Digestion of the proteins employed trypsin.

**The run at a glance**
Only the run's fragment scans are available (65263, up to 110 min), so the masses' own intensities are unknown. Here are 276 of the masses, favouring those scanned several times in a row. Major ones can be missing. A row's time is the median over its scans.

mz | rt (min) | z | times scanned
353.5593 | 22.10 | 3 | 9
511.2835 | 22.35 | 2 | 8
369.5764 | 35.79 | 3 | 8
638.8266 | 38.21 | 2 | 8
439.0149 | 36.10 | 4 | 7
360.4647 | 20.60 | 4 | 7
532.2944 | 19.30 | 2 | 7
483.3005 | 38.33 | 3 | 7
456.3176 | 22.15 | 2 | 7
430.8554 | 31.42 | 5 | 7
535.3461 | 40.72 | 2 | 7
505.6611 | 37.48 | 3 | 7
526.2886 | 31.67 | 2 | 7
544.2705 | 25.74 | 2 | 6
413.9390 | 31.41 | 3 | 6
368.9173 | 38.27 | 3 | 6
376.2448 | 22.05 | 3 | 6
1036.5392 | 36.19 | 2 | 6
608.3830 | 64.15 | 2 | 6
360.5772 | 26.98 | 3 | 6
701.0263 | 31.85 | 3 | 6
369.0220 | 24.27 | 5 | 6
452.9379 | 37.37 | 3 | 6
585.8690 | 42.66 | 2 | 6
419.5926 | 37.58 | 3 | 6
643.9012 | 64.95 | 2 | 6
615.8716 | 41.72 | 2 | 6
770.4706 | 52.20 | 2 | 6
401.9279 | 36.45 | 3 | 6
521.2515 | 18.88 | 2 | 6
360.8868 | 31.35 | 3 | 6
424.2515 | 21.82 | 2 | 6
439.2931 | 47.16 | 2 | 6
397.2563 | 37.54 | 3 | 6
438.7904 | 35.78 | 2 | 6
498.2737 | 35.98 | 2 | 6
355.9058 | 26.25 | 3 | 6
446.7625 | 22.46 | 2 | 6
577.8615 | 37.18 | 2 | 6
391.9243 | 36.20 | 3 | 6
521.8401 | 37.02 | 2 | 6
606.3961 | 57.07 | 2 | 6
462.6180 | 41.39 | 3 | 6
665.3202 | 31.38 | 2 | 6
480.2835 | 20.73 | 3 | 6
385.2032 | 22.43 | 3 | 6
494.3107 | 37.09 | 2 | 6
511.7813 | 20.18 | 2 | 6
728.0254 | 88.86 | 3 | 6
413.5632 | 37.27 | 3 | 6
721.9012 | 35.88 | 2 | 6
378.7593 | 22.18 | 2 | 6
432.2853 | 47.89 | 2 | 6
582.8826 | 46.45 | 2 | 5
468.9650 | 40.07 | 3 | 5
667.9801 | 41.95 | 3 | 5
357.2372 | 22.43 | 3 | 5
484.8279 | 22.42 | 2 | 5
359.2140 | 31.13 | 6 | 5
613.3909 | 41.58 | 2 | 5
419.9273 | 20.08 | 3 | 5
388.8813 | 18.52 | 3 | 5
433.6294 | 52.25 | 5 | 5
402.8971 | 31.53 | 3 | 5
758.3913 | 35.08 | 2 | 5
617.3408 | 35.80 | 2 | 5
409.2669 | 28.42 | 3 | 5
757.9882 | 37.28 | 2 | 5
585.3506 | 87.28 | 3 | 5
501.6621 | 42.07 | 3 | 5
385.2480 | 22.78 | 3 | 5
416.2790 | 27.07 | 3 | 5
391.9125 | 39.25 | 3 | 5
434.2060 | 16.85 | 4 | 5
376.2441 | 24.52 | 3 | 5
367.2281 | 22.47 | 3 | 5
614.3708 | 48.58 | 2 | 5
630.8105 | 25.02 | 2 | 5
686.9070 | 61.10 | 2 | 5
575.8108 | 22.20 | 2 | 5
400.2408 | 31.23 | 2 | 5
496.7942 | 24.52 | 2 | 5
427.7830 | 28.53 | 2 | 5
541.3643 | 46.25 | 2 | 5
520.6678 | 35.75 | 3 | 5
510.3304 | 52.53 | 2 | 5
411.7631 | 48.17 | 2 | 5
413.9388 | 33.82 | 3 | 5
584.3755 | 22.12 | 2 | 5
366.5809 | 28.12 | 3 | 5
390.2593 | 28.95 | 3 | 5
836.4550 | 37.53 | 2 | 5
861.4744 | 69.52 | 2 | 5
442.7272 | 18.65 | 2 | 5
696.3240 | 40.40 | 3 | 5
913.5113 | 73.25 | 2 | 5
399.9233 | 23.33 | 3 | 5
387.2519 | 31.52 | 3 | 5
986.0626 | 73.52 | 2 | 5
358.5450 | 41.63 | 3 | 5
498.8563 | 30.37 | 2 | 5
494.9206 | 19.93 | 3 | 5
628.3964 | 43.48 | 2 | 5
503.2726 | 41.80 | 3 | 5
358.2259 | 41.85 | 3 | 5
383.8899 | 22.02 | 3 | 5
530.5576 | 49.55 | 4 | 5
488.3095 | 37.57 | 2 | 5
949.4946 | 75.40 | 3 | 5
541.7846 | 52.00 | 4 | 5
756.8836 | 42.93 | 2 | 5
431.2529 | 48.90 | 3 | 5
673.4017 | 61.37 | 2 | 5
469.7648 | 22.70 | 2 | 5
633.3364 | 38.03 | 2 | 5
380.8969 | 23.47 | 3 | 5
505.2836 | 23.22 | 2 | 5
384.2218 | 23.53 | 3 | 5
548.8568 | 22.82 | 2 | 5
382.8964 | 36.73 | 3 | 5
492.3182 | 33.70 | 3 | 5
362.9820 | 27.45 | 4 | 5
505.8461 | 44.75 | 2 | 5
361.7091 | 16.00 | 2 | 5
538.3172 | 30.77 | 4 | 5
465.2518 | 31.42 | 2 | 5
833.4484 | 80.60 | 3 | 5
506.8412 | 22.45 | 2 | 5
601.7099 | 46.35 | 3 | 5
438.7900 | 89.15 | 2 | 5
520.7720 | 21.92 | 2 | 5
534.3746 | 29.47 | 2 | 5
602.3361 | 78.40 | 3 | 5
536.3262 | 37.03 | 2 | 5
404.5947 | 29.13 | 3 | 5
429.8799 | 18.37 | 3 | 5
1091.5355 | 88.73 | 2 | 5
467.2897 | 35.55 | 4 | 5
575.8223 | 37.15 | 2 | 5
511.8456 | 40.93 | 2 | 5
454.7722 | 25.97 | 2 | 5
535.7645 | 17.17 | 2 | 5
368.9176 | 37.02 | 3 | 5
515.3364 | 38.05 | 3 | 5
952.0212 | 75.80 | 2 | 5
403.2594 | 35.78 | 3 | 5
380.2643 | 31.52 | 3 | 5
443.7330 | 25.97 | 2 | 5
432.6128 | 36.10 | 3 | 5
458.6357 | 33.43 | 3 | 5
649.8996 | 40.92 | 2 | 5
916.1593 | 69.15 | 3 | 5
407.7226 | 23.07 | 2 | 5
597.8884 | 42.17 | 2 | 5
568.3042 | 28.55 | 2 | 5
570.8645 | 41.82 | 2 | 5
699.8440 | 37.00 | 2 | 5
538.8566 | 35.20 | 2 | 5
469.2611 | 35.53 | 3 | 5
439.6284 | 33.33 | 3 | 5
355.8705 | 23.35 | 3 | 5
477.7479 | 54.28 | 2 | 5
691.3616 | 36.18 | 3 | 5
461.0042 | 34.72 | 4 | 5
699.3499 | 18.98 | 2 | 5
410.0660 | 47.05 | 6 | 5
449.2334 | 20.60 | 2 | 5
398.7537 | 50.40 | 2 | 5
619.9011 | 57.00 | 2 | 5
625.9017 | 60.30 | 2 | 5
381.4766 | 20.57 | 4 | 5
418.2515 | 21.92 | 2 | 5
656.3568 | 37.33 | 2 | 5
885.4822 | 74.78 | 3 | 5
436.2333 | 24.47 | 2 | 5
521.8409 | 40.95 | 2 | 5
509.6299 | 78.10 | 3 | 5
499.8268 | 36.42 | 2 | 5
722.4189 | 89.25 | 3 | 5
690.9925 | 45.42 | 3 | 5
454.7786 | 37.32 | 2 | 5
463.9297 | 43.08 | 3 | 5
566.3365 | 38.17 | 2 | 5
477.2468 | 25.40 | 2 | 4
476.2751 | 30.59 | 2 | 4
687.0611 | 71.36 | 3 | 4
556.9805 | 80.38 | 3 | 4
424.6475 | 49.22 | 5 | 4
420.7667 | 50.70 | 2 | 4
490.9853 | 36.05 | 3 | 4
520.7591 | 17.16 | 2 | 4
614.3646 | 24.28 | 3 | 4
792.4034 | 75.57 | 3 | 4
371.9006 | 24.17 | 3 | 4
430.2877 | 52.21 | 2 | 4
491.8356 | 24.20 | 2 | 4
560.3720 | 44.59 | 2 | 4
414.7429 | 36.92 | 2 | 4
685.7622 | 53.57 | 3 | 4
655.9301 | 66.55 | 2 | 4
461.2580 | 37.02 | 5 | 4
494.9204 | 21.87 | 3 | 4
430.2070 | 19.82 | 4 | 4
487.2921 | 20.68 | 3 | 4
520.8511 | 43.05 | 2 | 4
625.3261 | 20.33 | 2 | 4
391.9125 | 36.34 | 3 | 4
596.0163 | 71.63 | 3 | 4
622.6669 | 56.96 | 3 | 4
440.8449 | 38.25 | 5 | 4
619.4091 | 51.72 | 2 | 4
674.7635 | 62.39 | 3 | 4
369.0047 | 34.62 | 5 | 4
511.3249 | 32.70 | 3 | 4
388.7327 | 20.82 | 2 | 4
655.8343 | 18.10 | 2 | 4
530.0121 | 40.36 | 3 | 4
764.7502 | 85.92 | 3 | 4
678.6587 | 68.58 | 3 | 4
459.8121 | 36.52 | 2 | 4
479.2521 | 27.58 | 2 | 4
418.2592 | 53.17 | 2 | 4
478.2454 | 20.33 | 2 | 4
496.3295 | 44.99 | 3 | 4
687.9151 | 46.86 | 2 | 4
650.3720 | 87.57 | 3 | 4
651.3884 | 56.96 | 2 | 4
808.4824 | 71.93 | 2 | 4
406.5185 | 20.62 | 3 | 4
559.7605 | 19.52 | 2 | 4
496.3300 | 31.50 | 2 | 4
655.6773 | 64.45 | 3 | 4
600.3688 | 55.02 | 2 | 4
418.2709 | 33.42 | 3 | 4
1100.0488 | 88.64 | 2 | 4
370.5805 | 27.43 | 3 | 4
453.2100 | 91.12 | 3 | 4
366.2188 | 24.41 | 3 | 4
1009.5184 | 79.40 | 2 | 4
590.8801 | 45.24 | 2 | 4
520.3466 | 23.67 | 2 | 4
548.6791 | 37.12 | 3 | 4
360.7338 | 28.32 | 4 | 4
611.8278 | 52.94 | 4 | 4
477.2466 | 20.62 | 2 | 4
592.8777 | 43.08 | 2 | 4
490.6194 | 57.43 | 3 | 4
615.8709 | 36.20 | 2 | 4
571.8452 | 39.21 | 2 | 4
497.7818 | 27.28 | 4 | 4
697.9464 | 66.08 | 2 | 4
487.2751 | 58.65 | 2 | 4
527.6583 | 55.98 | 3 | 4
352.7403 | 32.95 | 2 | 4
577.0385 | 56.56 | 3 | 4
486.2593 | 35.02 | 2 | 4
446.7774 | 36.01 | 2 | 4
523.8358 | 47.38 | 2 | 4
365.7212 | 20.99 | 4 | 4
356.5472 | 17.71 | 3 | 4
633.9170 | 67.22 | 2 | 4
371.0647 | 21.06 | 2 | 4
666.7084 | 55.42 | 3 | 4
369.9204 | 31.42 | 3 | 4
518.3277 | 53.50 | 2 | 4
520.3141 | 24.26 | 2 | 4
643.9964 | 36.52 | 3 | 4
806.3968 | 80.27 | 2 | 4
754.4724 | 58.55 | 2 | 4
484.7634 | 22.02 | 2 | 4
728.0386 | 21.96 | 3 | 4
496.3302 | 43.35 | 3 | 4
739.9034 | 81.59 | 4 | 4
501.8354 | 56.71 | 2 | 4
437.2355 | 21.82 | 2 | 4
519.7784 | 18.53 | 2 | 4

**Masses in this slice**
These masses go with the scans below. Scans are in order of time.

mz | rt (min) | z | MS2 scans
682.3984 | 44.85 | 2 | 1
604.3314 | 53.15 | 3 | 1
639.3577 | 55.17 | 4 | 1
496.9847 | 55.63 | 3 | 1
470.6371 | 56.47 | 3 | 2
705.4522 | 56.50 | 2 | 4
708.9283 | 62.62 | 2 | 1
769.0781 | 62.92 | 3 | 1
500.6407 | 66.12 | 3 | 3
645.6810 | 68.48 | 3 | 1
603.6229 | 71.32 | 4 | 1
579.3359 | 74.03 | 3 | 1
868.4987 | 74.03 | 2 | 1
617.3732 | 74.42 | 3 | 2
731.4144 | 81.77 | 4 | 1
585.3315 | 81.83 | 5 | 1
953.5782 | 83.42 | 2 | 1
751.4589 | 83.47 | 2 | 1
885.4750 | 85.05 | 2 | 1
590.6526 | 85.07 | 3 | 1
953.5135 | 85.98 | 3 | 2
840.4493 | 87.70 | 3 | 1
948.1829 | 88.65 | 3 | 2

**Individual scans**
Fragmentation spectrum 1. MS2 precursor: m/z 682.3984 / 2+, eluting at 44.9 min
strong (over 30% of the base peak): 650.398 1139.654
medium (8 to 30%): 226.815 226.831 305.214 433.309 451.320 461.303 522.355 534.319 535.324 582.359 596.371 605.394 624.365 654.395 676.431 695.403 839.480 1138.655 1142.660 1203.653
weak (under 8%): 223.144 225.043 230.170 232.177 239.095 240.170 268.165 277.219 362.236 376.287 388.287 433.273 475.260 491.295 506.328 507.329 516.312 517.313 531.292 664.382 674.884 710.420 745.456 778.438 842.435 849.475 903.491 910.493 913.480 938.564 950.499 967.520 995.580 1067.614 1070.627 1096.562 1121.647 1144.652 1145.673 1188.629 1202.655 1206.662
Peptide candidates:
1. [+304.2071]-GVYAM[+15.9949]AK[+304.2071] [0.99]
Peak identities: 305.214 is whole tag, 362.236 is b1+, 433.309 is a2+, 451.320 is y1+, 461.303 is b2+, 522.355 is y2+, 596.371 is a3+, 605.394 is y3-CH4SO+, 624.365 is b3+, 650.398 is precursor-CH4SO++, 676.431 is y4-CH4SO+, 695.403 is b4+, 778.438 is b5-CH4SO+, 842.435 is b5+, 849.475 is b6-CH4SO+, 903.491 is y5+, 913.480 is b6+, 938.564 is y6-CH4SO+

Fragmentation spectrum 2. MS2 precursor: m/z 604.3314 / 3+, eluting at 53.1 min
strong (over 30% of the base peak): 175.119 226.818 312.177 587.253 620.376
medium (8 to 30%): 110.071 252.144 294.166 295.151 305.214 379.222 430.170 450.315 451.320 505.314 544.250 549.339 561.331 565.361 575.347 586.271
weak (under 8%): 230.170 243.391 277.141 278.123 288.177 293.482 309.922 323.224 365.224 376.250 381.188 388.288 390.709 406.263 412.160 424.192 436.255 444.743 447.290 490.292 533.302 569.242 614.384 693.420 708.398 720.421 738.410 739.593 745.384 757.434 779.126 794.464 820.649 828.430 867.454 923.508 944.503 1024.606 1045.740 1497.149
Peptide candidates:
1. [+304.2071]-MLAHMETQNK[+304.2071] [0.99]
Peak identities: 110.071 is immonium H, 305.214 is whole tag, 379.222 is b4++, 436.255 is b1+, 444.743 is b5++, 451.320 is y1+, 549.339 is b2+, 565.361 is y2+, 620.376 is b3+, 693.420 is y3+, 757.434 is b4+, 794.464 is y4+, 923.508 is y5+

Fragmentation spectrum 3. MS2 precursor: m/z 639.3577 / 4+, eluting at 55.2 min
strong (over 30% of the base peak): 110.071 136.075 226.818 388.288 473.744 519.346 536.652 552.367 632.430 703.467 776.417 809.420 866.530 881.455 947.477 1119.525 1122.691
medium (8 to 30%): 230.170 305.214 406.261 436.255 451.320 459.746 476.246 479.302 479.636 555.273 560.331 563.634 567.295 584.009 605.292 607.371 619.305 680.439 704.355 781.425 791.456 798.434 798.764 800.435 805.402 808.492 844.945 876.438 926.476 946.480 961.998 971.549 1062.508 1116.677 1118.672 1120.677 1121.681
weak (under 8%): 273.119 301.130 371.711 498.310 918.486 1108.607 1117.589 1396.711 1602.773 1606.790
Peptide candidates:
1. [+304.2071]-TLIAYHK[+304.2071]GDAATVESVDR [0.99]
Peak identities: 110.071 is immonium H, 136.075 is immonium Y, 273.119 is y2-NH3+, 301.130 is internal-YH, 305.214 is whole tag, 406.261 is b1+, 476.246 is y4+, 479.302 is b7+++, 479.636 is b7+++ 13C, 498.310 is b8+++, 519.346 is b2+, 536.652 is b9+++, 560.331 is b10+++, 563.634 is y13+++, 584.009 is b11+++, 605.292 is y5+, 632.430 is b3+, 703.467 is b4+, 704.355 is y6+, 776.417 is y12++, 805.402 is y7+, 844.945 is y13++, 866.530 is b5+, 876.438 is y8+, 926.476 is y14++, 947.477 is y9+, 961.998 is y15++, 1062.508 is y10+, 1119.525 is y11+
Looks chimeric with: [+304.2071]-MMLEHYQQTK[+304.2071], 3+, precursor 639.68. Ions: 451.320 is y1+, 552.367 is y2+, 567.295 is b2+, 809.420 is b4+, 946.480 is b5+, 971.549 is y5+, 1108.607 is y6+

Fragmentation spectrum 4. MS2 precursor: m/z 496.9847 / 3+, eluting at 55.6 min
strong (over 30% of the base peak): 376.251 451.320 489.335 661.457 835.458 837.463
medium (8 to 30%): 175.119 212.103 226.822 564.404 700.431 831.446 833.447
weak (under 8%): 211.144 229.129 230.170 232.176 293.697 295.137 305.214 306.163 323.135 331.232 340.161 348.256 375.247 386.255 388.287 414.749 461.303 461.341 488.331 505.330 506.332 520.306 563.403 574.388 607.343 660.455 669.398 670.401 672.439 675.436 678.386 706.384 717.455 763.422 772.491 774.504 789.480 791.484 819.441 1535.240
Peptide candidates:
1. [+304.2071]-ALPNQPIK[+304.2071] [0.99]
Peak identities: 211.144 is internal-LP, 212.103 is internal-PN, 305.214 is whole tag, 331.232 is y3++, 340.161 is internal-PNQ, 348.256 is a1+, 376.251 is b1+, 451.320 is y1+, 461.341 is a2+, 489.335 is b2+, 564.404 is y2+, 661.457 is y3+, 672.439 is a4+, 700.431 is b4+, 772.491 is y4-NH3+

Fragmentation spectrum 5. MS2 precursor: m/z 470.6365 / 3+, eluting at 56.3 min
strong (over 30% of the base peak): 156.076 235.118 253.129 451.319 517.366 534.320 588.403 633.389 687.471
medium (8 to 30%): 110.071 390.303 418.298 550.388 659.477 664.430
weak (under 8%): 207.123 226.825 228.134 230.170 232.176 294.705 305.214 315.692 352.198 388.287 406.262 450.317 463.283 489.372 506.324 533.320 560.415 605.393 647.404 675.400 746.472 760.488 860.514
Peptide candidates:
1. [+304.2071]-TGAVINVK[+304.2071] [0.99]
Peak identities: 228.134 is internal-GAV, 305.214 is whole tag, 406.262 is b1+, 451.319 is y1+, 463.283 is b2+, 506.324 is a3+, 534.320 is b3+, 550.388 is y2+, 605.393 is a4+, 633.389 is b4+, 647.404 is y3-NH3+, 664.430 is y3+, 746.472 is b5+, 760.488 is y4-NH3+, 860.514 is b6+

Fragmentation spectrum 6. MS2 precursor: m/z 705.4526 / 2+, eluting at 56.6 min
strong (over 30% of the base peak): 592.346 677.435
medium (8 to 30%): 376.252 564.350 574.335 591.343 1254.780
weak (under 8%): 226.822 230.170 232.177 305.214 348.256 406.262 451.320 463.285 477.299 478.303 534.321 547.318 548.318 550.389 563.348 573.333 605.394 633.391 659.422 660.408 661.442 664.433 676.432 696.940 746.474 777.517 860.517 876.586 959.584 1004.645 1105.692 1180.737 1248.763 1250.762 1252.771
Same neutral mass as scan 5, at another charge and at about the same time. The peaks in common include that scan's b2+, b3+, b4+, b5+, b6+, y1+, y2+ and y3+.
Peptide candidates:
1. [+304.2071]-TGAVINVK[+304.2071] [0.99]
Peak identities: 305.214 is whole tag, 406.262 is b1+, 451.320 is y1+, 463.285 is b2+, 534.321 is b3+, 550.389 is y2+, 605.394 is a4+, 633.391 is b4+, 664.433 is y3+, 696.940 is precursor-NH3++, 746.474 is b5+, 777.517 is y4+, 860.517 is b6+, 876.586 is y5+, 959.584 is b7+, 1004.645 is y7+

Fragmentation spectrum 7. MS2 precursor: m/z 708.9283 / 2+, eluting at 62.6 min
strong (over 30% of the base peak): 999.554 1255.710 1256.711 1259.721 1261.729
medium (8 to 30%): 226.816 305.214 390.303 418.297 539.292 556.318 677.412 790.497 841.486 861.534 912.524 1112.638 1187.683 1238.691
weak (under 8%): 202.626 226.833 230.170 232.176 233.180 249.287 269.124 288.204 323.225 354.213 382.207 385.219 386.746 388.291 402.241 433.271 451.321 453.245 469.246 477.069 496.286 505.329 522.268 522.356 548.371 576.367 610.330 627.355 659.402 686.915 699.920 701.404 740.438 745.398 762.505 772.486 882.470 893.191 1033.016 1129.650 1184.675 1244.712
Peptide candidates:
1. [+304.2071]-LSATLAPGNIR [0.99]
Peak identities: 269.124 is internal-PGN, 288.204 is y2+, 305.214 is whole tag, 382.207 is internal-PGNI, 385.219 is y3-NH3+, 390.303 is a1+, 402.241 is y3+, 418.297 is b1+, 505.329 is b2+, 539.292 is y5-NH3+, 548.371 is a3+, 556.318 is y5+, 576.367 is b3+, 610.330 is y6-NH3+, 627.355 is y6+, 659.402 is b4-H2O+, 677.412 is b4+, 699.920 is precursor-H2O++, 740.438 is y7+, 762.505 is a5+, 772.486 is b5-H2O+, 790.497 is b5+, 841.486 is y8+, 861.534 is b6+, 912.524 is y9+, 999.554 is y10+, 1129.650 is b9+

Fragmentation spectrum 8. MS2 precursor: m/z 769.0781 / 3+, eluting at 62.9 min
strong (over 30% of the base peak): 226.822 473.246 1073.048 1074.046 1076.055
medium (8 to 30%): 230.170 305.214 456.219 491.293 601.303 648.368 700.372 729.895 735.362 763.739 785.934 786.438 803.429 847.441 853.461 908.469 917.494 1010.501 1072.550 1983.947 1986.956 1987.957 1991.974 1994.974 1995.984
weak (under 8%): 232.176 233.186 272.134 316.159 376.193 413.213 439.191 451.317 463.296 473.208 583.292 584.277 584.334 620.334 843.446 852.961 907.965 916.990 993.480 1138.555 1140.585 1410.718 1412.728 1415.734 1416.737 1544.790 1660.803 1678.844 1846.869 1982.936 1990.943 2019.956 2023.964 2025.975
Peptide candidates:
1. [+304.2071]-WEDK[+304.2071]QYFVQPSNR [0.99]
Peak identities: 272.134 is y2-NH3+, 305.214 is whole tag, 376.193 is y3+, 456.219 is y4-NH3+, 463.296 is a1+, 473.246 is y4+, 491.293 is b1+, 583.292 is y5-H2O+, 584.277 is y5-NH3+, 584.334 is b4++, 601.303 is y5+, 620.334 is b2+, 648.368 is b5++, 700.372 is y6+, 729.895 is b6++, 735.362 is b3+, 785.934 is y10++, 786.438 is y10++ 13C, 803.429 is b7++, 843.446 is y11++, 847.441 is y7+, 852.961 is b8++, 853.461 is b8++ 13C, 907.965 is y12++, 908.469 is y12++ 13C, 916.990 is b9++, 917.494 is b9++ 13C, 993.480 is y8-NH3+, 1010.501 is y8+, 1138.555 is y9+

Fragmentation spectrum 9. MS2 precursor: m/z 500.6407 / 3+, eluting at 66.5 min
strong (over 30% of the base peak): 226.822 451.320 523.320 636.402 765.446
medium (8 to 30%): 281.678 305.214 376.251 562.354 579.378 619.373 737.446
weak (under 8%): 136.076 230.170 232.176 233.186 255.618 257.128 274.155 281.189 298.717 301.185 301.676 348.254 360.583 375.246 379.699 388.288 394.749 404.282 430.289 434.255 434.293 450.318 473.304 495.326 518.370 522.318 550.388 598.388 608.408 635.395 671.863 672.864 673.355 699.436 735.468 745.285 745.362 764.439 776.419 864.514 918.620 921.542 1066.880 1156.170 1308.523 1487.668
Peptide candidates:
1. [+304.2071]-AFIEVGQK[+304.2071] [0.99]
Peak identities: 281.678 is y2-NH3++, 305.214 is whole tag, 348.254 is a1+, 376.251 is b1+, 434.293 is y1-NH3+, 451.320 is y1+, 495.326 is a2+, 523.320 is b2+, 562.354 is y2-NH3+, 579.378 is y2+, 608.408 is a3+, 619.373 is y3-NH3+, 636.402 is b3+, 735.468 is y4+, 737.446 is a4+, 765.446 is b4+, 864.514 is b5+, 921.542 is b6+

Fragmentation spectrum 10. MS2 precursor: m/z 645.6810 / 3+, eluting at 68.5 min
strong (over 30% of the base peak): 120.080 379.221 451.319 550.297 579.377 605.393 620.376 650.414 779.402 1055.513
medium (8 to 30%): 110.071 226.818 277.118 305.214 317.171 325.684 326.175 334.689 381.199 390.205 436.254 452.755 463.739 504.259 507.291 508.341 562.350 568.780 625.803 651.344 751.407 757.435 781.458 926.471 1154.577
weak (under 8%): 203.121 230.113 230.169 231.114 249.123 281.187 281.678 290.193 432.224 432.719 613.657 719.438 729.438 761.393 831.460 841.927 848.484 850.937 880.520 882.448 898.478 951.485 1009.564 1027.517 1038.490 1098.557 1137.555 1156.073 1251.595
Peptide candidates:
1. [+304.2071]-MNTQFEVMAQK[+304.2071] [0.99]
Peak identities: 120.080 is immonium F, 203.121 is internal-VM-CO, 230.113 is internal-TQ, 231.114 is internal-VM, 249.123 is internal-FE-CO, 277.118 is internal-FE, 281.678 is y2-NH3++, 290.193 is y2++, 305.214 is whole tag, 436.254 is b1+, 451.319 is y1+, 550.297 is b2+, 562.350 is y2-NH3+, 579.377 is y2+, 650.414 is y3+, 651.344 is b3+, 751.407 is a4+, 761.393 is b4-H2O+, 779.402 is b4+, 781.458 is y4+, 880.520 is y5+, 898.478 is a5+, 926.471 is b5+, 1009.564 is y6+, 1027.517 is a6+, 1038.490 is b6-NH3+, 1055.513 is b6+, 1137.555 is b7-NH3+, 1154.577 is b7+

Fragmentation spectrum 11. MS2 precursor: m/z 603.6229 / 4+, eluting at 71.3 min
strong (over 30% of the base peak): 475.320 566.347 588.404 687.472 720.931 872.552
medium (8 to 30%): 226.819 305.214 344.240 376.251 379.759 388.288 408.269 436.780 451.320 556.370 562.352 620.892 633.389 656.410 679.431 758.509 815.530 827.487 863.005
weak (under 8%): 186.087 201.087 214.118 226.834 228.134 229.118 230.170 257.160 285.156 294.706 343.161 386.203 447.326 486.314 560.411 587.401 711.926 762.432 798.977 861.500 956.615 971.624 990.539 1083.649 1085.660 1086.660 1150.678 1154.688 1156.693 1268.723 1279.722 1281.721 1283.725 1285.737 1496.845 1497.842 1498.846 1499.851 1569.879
Peptide candidates:
1. [+304.2071]-AVLVAGGVEAEK[+304.2071]LDK[+304.2071] [0.99]
Peak identities: 186.087 is internal-AGG, 201.087 is internal-EA, 214.118 is internal-GGV, 228.134 is internal-VAG, 229.118 is internal-VE, 285.156 is internal-VAGG, 305.214 is whole tag, 343.161 is internal-GGVE, 376.251 is b1+, 447.326 is a2+, 451.320 is y1+, 475.320 is b2+, 556.370 is y4++, 560.411 is a3+, 562.352 is internal-EK[+304.2071], 566.347 is y2+, 588.404 is b3+, 620.892 is y5++, 633.389 is internal-AEK[+304.2071], 656.410 is y6++, 679.431 is y3+, 687.472 is b4+, 711.926 is y7-H2O++, 720.931 is y7++, 758.509 is b5+, 762.432 is internal-EAEK[+304.2071], 798.977 is y9++, 815.530 is b6+, 827.487 is y10++, 863.005 is y11++, 872.552 is b7+, 971.624 is b8+

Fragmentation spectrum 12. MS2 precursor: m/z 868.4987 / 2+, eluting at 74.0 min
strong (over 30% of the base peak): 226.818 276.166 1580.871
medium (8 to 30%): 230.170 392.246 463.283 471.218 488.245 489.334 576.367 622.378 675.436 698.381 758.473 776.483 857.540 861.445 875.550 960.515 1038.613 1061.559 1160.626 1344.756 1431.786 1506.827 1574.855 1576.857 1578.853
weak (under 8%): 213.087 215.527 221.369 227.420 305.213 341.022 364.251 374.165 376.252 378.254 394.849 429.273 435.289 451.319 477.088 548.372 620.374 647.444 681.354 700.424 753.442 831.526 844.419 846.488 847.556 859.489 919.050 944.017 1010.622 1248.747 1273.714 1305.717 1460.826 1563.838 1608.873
Peptide candidates:
1. [+304.2071]-SALVTVYPLPDTR [0.99]
Peak identities: 213.087 is internal-PD, 276.166 is y2+, 305.213 is whole tag, 364.251 is a1+, 374.165 is y3-NH3+, 392.246 is b1+, 435.289 is a2+, 463.283 is b2+, 471.218 is y4-NH3+, 488.245 is y4+, 548.372 is a3+, 576.367 is b3+, 647.444 is a4+, 675.436 is b4+, 681.354 is y6-NH3+, 698.381 is y6+, 758.473 is b5-H2O+, 776.483 is b5+, 844.419 is y7-NH3+, 847.556 is a6+, 857.540 is b6-H2O+, 859.489 is precursor-H2O++, 861.445 is y7+, 875.550 is b6+, 960.515 is y8+, 1010.622 is a7+, 1038.613 is b7+, 1061.559 is y9+, 1160.626 is y10+, 1248.747 is b9+, 1273.714 is y11+, 1344.756 is y12+, 1460.826 is b11+

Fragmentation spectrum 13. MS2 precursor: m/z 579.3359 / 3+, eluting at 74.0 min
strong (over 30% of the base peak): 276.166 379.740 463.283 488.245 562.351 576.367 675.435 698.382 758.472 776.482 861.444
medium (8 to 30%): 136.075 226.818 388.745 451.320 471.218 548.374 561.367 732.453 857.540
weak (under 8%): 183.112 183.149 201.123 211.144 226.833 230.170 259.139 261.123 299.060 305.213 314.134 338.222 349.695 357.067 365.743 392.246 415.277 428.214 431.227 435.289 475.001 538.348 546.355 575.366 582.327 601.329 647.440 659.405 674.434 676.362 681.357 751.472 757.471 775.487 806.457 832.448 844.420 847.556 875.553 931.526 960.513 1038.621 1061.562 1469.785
Same neutral mass as scan 12, in a different charge state and at about the same time. The peaks in common include scan 12's b6+, b7+, y2+, y4+, y6+, y7+, y8+ and y9+.
Peptide candidates:
1. [+304.2071]-SALVTVYPLPDTR [0.99]
Peak identities: 136.075 is immonium Y, 183.112 is internal-VT-H2O, 183.149 is internal-PL-CO, 201.123 is internal-VT, 211.144 is internal-PL, 259.139 is y2-NH3+, 261.123 is internal-YP, 276.166 is y2+, 305.213 is whole tag, 314.134 is internal-PDT, 349.695 is y6++, 392.246 is b1+, 431.227 is y7++, 435.289 is a2+, 463.283 is b2+, 471.218 is y4-NH3+, 488.245 is y4+, 548.374 is a3+, 576.367 is b3+, 601.329 is y5+, 647.440 is a4+, 675.435 is b4+, 681.357 is y6-NH3+, 698.382 is y6+, 758.472 is b5-H2O+, 776.482 is b5+, 844.420 is y7-NH3+, 847.556 is a6+, 857.540 is b6-H2O+, 861.444 is y7+, 875.553 is b6+, 960.513 is y8+, 1038.621 is b7+, 1061.562 is y9+

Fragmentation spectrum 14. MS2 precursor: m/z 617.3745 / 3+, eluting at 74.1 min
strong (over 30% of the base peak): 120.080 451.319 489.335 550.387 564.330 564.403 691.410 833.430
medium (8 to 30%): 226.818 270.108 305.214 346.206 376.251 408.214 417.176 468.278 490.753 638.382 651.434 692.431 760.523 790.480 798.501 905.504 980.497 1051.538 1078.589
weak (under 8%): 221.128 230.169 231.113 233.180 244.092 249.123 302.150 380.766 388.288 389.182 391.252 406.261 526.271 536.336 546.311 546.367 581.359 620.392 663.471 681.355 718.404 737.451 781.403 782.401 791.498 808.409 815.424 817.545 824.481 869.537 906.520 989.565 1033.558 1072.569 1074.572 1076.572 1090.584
Peptide candidates:
1. [+304.2071]-AIW[+15.9949]VDQGPVLK[+304.2071] [0.90]
Peak identities: 305.214 is whole tag, 376.251 is b1+, 380.766 is y4++, 417.176 is internal-W[+15.9949]VD, 451.319 is y1+, 489.335 is b2+, 564.403 is y2+, 663.471 is y3+, 691.410 is b3+, 760.523 is y4+, 790.480 is b4+, 817.545 is y5+, 905.504 is b5+, 1033.558 is b6+, 1072.569 is b7-H2O+, 1090.584 is b7+

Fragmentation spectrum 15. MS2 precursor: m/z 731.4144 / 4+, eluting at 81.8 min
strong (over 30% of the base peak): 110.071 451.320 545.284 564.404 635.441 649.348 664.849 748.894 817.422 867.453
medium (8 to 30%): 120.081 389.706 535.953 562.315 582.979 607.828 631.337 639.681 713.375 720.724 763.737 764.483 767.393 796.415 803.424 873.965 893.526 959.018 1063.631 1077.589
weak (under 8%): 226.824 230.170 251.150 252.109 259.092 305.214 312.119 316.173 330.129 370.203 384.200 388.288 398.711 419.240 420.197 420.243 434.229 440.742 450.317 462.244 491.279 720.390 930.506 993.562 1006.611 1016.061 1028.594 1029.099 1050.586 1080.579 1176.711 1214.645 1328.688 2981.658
Peptide candidates:
1. [+304.2071]-DAASFAPLHNPAHLIGIEEALK[+304.2071] [0.99]
Peak identities: 110.071 is immonium H, 120.081 is immonium F, 251.150 is internal-LH, 252.109 is internal-HN, 259.092 is internal-EE, 305.214 is whole tag, 312.119 is internal-EEA-H2O, 330.129 is internal-EEA, 419.240 is internal-APLH, 420.197 is internal-HNPA, 420.243 is b1+, 451.320 is y1+, 462.244 is internal-PLHN, 491.279 is b2+, 545.284 is b13+++, 562.315 is b3+, 564.404 is y2+, 582.979 is b14+++, 607.828 is b9++, 631.337 is b4-H2O+, 635.441 is y3+, 639.681 is b16+++, 649.348 is b4+, 664.849 is b10++, 713.375 is b11++, 720.390 is b18+++, 720.724 is b18+++ 13C, 748.894 is b12++, 764.483 is y4+, 796.415 is b5+, 817.422 is b13++, 867.453 is b6+, 873.965 is b14++, 893.526 is y5+, 930.506 is b15++, 959.018 is b16++, 1006.611 is y6+, 1028.594 is y16++, 1029.099 is y16++ 13C, 1063.631 is y7+, 1077.589 is b8+, 1176.711 is y8+, 1214.645 is b9+, 1328.688 is b10+

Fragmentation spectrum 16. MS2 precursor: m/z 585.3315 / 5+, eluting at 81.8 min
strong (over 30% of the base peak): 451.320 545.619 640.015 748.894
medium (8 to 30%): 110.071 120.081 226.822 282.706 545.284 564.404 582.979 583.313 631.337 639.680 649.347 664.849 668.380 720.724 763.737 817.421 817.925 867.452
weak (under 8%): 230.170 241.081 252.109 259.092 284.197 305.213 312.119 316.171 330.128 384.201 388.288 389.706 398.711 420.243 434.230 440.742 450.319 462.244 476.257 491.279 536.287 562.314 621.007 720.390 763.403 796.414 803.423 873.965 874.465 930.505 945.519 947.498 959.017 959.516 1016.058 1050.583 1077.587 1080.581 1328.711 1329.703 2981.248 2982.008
The same neutral mass as scan 15, at another charge and at about the same time. Shared peaks include that scan's b14++, b14+++, b15++, b16++, b16+++, b18+++, y1+ and y2+.
Peptide candidates:
1. [+304.2071]-DAASFAPLHNPAHLIGIEEALK[+304.2071] [0.99]
Peak identities: 110.071 is immonium H, 120.081 is immonium F, 241.081 is internal-EE-H2O, 252.109 is internal-HN, 259.092 is internal-EE, 282.706 is y2++, 284.197 is internal-LIG, 305.213 is whole tag, 312.119 is internal-EEA-H2O, 330.128 is internal-EEA, 420.243 is b1+, 451.320 is y1+, 462.244 is internal-PLHN, 491.279 is b2+, 545.284 is b13+++, 545.619 is b13+++ 13C, 562.314 is b3+, 564.404 is y2+, 582.979 is b14+++, 583.313 is b14+++ 13C, 631.337 is b4-H2O+, 639.680 is b16+++, 640.015 is b16+++ 13C, 649.347 is b4+, 664.849 is b10++, 720.390 is b18+++, 720.724 is b18+++ 13C, 748.894 is b12++, 763.403 is b19+++, 796.414 is b5+, 817.421 is b13++, 817.925 is b13++ 13C, 867.452 is b6+, 873.965 is b14++, 874.465 is b14++ 13C, 930.505 is b15++, 959.017 is b16++, 1077.587 is b8+

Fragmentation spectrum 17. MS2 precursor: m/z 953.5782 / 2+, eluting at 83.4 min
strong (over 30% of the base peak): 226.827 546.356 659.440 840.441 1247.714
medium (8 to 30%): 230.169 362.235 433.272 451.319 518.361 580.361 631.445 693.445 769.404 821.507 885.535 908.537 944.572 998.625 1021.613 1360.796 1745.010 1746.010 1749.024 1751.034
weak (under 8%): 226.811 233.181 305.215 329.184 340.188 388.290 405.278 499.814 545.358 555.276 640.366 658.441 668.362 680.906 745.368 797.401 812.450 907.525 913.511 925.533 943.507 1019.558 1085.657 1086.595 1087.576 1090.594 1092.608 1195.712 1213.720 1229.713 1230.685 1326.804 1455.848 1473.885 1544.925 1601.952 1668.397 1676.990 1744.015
Peptide candidates:
1. [+304.2071]-GALLPELSQIEK[+304.2071] [0.99]
Peak identities: 305.215 is whole tag, 329.184 is internal-LSQ, 340.188 is internal-LPE, 362.235 is b1+, 405.278 is a2+, 433.272 is b2+, 451.319 is y1+, 518.361 is a3+, 546.356 is b3+, 555.276 is internal-PELSQ, 580.361 is y2+, 631.445 is a4+, 659.440 is b4+, 668.362 is internal-PELSQI, 680.906 is y9++, 693.445 is y3+, 821.507 is y4+, 885.535 is b6+, 908.537 is y5+, 944.572 is precursor-H2O++, 998.625 is b7+, 1021.613 is y6+, 1085.657 is b8+, 1195.712 is b9-H2O+, 1213.720 is b9+, 1229.713 is y8-H2O+, 1230.685 is y8-NH3+, 1247.714 is y8+, 1326.804 is b10+, 1360.796 is y9+, 1455.848 is b11+, 1473.885 is y10+, 1544.925 is y11+

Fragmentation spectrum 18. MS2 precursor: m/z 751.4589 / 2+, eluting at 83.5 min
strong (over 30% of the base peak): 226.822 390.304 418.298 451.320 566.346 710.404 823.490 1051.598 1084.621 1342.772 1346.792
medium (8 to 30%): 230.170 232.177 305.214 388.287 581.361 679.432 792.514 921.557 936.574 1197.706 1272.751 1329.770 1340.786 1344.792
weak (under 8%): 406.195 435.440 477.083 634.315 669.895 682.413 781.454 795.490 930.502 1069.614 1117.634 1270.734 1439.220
Peptide candidates:
1. [+304.2071]-IYELLDK[+304.2071] [0.99]
Peak identities: 305.214 is whole tag, 390.304 is a1+, 406.195 is internal-YEL, 418.298 is b1+, 451.320 is y1+, 566.346 is y2+, 581.361 is b2+, 679.432 is y3+, 682.413 is a3+, 710.404 is b3+, 792.514 is y4+, 795.490 is a4+, 823.490 is b4+, 921.557 is y5+, 936.574 is b5+, 1051.598 is b6+, 1084.621 is y6+

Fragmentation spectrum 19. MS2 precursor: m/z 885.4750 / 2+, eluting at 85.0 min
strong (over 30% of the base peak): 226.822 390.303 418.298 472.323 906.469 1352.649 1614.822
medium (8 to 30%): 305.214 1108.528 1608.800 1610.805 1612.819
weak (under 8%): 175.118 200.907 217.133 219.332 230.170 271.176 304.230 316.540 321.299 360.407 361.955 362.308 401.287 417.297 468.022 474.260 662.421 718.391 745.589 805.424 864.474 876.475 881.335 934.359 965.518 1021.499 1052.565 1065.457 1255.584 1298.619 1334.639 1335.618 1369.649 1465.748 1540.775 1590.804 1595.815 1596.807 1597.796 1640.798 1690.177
Peptide candidates:
1. [+304.2071]-LPFSDTSMDAIIR [0.99]
Peak identities: 175.118 is y1+, 271.176 is y2-NH3+, 305.214 is whole tag, 390.303 is a1+, 401.287 is y3+, 418.298 is b1+, 472.323 is y4+, 662.421 is b3+, 718.391 is y6+, 805.424 is y7+, 864.474 is b5+, 876.475 is precursor-H2O++, 906.469 is y8+, 965.518 is b6+, 1021.499 is y9+, 1052.565 is b7+, 1108.528 is y10+, 1255.584 is y11+, 1298.619 is b9+, 1334.639 is y12-H2O+, 1335.618 is y12-NH3+, 1352.649 is y12+, 1369.649 is b10+, 1595.815 is b12+, 1596.807 is b12+ 13C

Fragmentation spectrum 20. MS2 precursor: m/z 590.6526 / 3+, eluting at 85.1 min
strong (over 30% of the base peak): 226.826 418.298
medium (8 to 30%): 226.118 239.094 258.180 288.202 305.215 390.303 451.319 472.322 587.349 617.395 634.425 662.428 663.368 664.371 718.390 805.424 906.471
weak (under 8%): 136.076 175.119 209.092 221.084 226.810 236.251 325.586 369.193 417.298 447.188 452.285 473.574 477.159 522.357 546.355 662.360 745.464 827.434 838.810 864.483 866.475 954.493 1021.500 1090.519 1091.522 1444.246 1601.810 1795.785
Same neutral mass as scan 19, in a different charge state and at about the same time. Recurring here: that scan's b3+, b5+, y1+, y4+, y6+, y7+, y8+ and y9+.
Peptide candidates:
1. [+304.2071]-LPFSDTSMDAIIR [0.99]
Peak identities: 175.119 is y1+, 288.202 is y2+, 305.215 is whole tag, 390.303 is a1+, 418.298 is b1+, 447.188 is internal-PFSD, 472.322 is y4+, 587.349 is y5+, 634.425 is a3+, 662.428 is b3+, 718.390 is y6+, 805.424 is y7+, 864.483 is b5+, 906.471 is y8+, 1021.500 is y9+, 1090.519 is y10-H2O+, 1091.522 is y10-H2O+ 13C

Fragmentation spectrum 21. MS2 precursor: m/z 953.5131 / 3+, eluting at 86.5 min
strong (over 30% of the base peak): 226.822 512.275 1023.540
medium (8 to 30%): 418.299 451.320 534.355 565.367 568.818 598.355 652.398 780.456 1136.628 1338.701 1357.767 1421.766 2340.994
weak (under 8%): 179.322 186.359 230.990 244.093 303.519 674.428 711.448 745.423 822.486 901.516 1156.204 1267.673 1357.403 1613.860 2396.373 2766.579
Peptide candidates:
1. [+304.2071]-IFSQQDLMAVPVVDENGIM[+15.9949]K[+304.2071] [0.99]
Peak identities: 418.299 is b1+, 451.320 is y1+, 534.355 is y2-CH4SO+, 565.367 is b2+, 598.355 is y2+, 652.398 is b3+, 711.448 is y3+, 780.456 is b4+, 1023.540 is b6+, 1136.628 is b7+, 1267.673 is b8+, 1338.701 is b9+, 1357.767 is y10-CH4SO+, 1421.766 is y10+

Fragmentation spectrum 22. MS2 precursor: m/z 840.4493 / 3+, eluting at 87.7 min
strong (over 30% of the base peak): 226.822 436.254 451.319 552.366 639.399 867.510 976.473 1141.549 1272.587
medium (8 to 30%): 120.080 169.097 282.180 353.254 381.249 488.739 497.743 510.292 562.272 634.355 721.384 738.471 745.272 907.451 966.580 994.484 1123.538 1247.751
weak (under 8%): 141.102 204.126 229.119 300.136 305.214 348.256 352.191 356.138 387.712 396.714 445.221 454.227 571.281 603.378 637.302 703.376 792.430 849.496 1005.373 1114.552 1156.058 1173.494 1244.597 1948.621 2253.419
Peptide candidates:
1. [+304.2071]-MPTSADSFMPALVEVSTK[+304.2071] [0.99]
Peak identities: 120.080 is immonium F, 141.102 is internal-PA-CO, 169.097 is internal-PA, 229.119 is internal-VE, 282.180 is internal-PAL, 300.136 is internal-MPA, 305.214 is whole tag, 381.249 is internal-PALV, 436.254 is b1+, 451.319 is y1+, 510.292 is internal-PALVE, 552.366 is y2+, 634.355 is b3+, 639.399 is y3+, 703.376 is b4-H2O+, 721.384 is b4+, 738.471 is y4+, 792.430 is b5+, 849.496 is y5-H2O+, 867.510 is y5+, 907.451 is b6+, 966.580 is y6+, 976.473 is b7-H2O+, 994.484 is b7+, 1123.538 is b8-H2O+, 1141.549 is b8+, 1244.597 is a9+, 1247.751 is y9+, 1272.587 is b9+

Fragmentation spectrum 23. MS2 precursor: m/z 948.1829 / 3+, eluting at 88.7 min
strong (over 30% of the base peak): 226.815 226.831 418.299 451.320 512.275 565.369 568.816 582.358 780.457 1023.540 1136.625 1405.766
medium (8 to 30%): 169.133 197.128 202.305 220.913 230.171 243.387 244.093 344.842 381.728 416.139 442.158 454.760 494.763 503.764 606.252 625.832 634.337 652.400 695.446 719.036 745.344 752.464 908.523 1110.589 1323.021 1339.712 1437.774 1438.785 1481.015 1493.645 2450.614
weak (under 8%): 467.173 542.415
Relative to scan 21, the neutral mass is about 15.99 Da lighter. Shared peaks include that scan's b1+, b2+, b3+, b4+, b6+, b7+ and y1+. Shifted by that mass: scan 21's y2+ to 582.358, y3+ to 695.446, y10+ to 1405.766.
Peptide candidates:
1. [+304.2071]-IFSQQDLMAVPVVDENGIMK[+304.2071] [0.99]
Peak identities: 169.133 is internal-VP-CO, 197.128 is internal-VP, 244.093 is internal-QD, 416.139 is internal-DENG, 418.299 is b1+, 451.320 is y1+, 565.369 is b2+, 582.358 is y2+, 652.400 is b3+, 695.446 is y3+, 752.464 is y4+, 780.457 is b4+, 908.523 is b5+, 1023.540 is b6+, 1110.589 is y7+, 1136.625 is b7+, 1405.766 is y10+, 1437.774 is b10+, 1438.785 is b10+ 13C

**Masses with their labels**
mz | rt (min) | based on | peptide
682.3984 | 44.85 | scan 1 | [+304.2071]-GVYAM[+15.9949]AK[+304.2071]
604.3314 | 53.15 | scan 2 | [+304.2071]-MLAHMETQNK[+304.2071]
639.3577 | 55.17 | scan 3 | [+304.2071]-TLIAYHK[+304.2071]GDAATVESVDR
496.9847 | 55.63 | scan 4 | [+304.2071]-ALPNQPIK[+304.2071]
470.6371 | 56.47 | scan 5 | [+304.2071]-TGAVINVK[+304.2071]
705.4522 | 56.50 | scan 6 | [+304.2071]-TGAVINVK[+304.2071]
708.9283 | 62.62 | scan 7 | [+304.2071]-LSATLAPGNIR
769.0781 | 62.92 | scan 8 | [+304.2071]-WEDK[+304.2071]QYFVQPSNR
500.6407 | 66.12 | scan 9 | [+304.2071]-AFIEVGQK[+304.2071]
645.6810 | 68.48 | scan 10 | [+304.2071]-MNTQFEVMAQK[+304.2071]
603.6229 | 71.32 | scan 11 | [+304.2071]-AVLVAGGVEAEK[+304.2071]LDK[+304.2071]
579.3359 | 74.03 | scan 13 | [+304.2071]-SALVTVYPLPDTR
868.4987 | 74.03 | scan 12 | [+304.2071]-SALVTVYPLPDTR
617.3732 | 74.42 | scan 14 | [+304.2071]-AIW[+15.9949]VDQGPVLK[+304.2071]
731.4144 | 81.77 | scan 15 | [+304.2071]-DAASFAPLHNPAHLIGIEEALK[+304.2071]
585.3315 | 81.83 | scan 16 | [+304.2071]-DAASFAPLHNPAHLIGIEEALK[+304.2071]
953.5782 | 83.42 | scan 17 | [+304.2071]-GALLPELSQIEK[+304.2071]
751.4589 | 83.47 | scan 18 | [+304.2071]-IYELLDK[+304.2071]
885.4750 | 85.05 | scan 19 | [+304.2071]-LPFSDTSMDAIIR
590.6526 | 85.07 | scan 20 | [+304.2071]-LPFSDTSMDAIIR
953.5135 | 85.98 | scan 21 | [+304.2071]-IFSQQDLMAVPVVDENGIM[+15.9949]K[+304.2071]
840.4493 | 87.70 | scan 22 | [+304.2071]-MPTSADSFMPALVEVSTK[+304.2071]
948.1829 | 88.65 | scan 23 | [+304.2071]-IFSQQDLMAVPVVDENGIMK[+304.2071]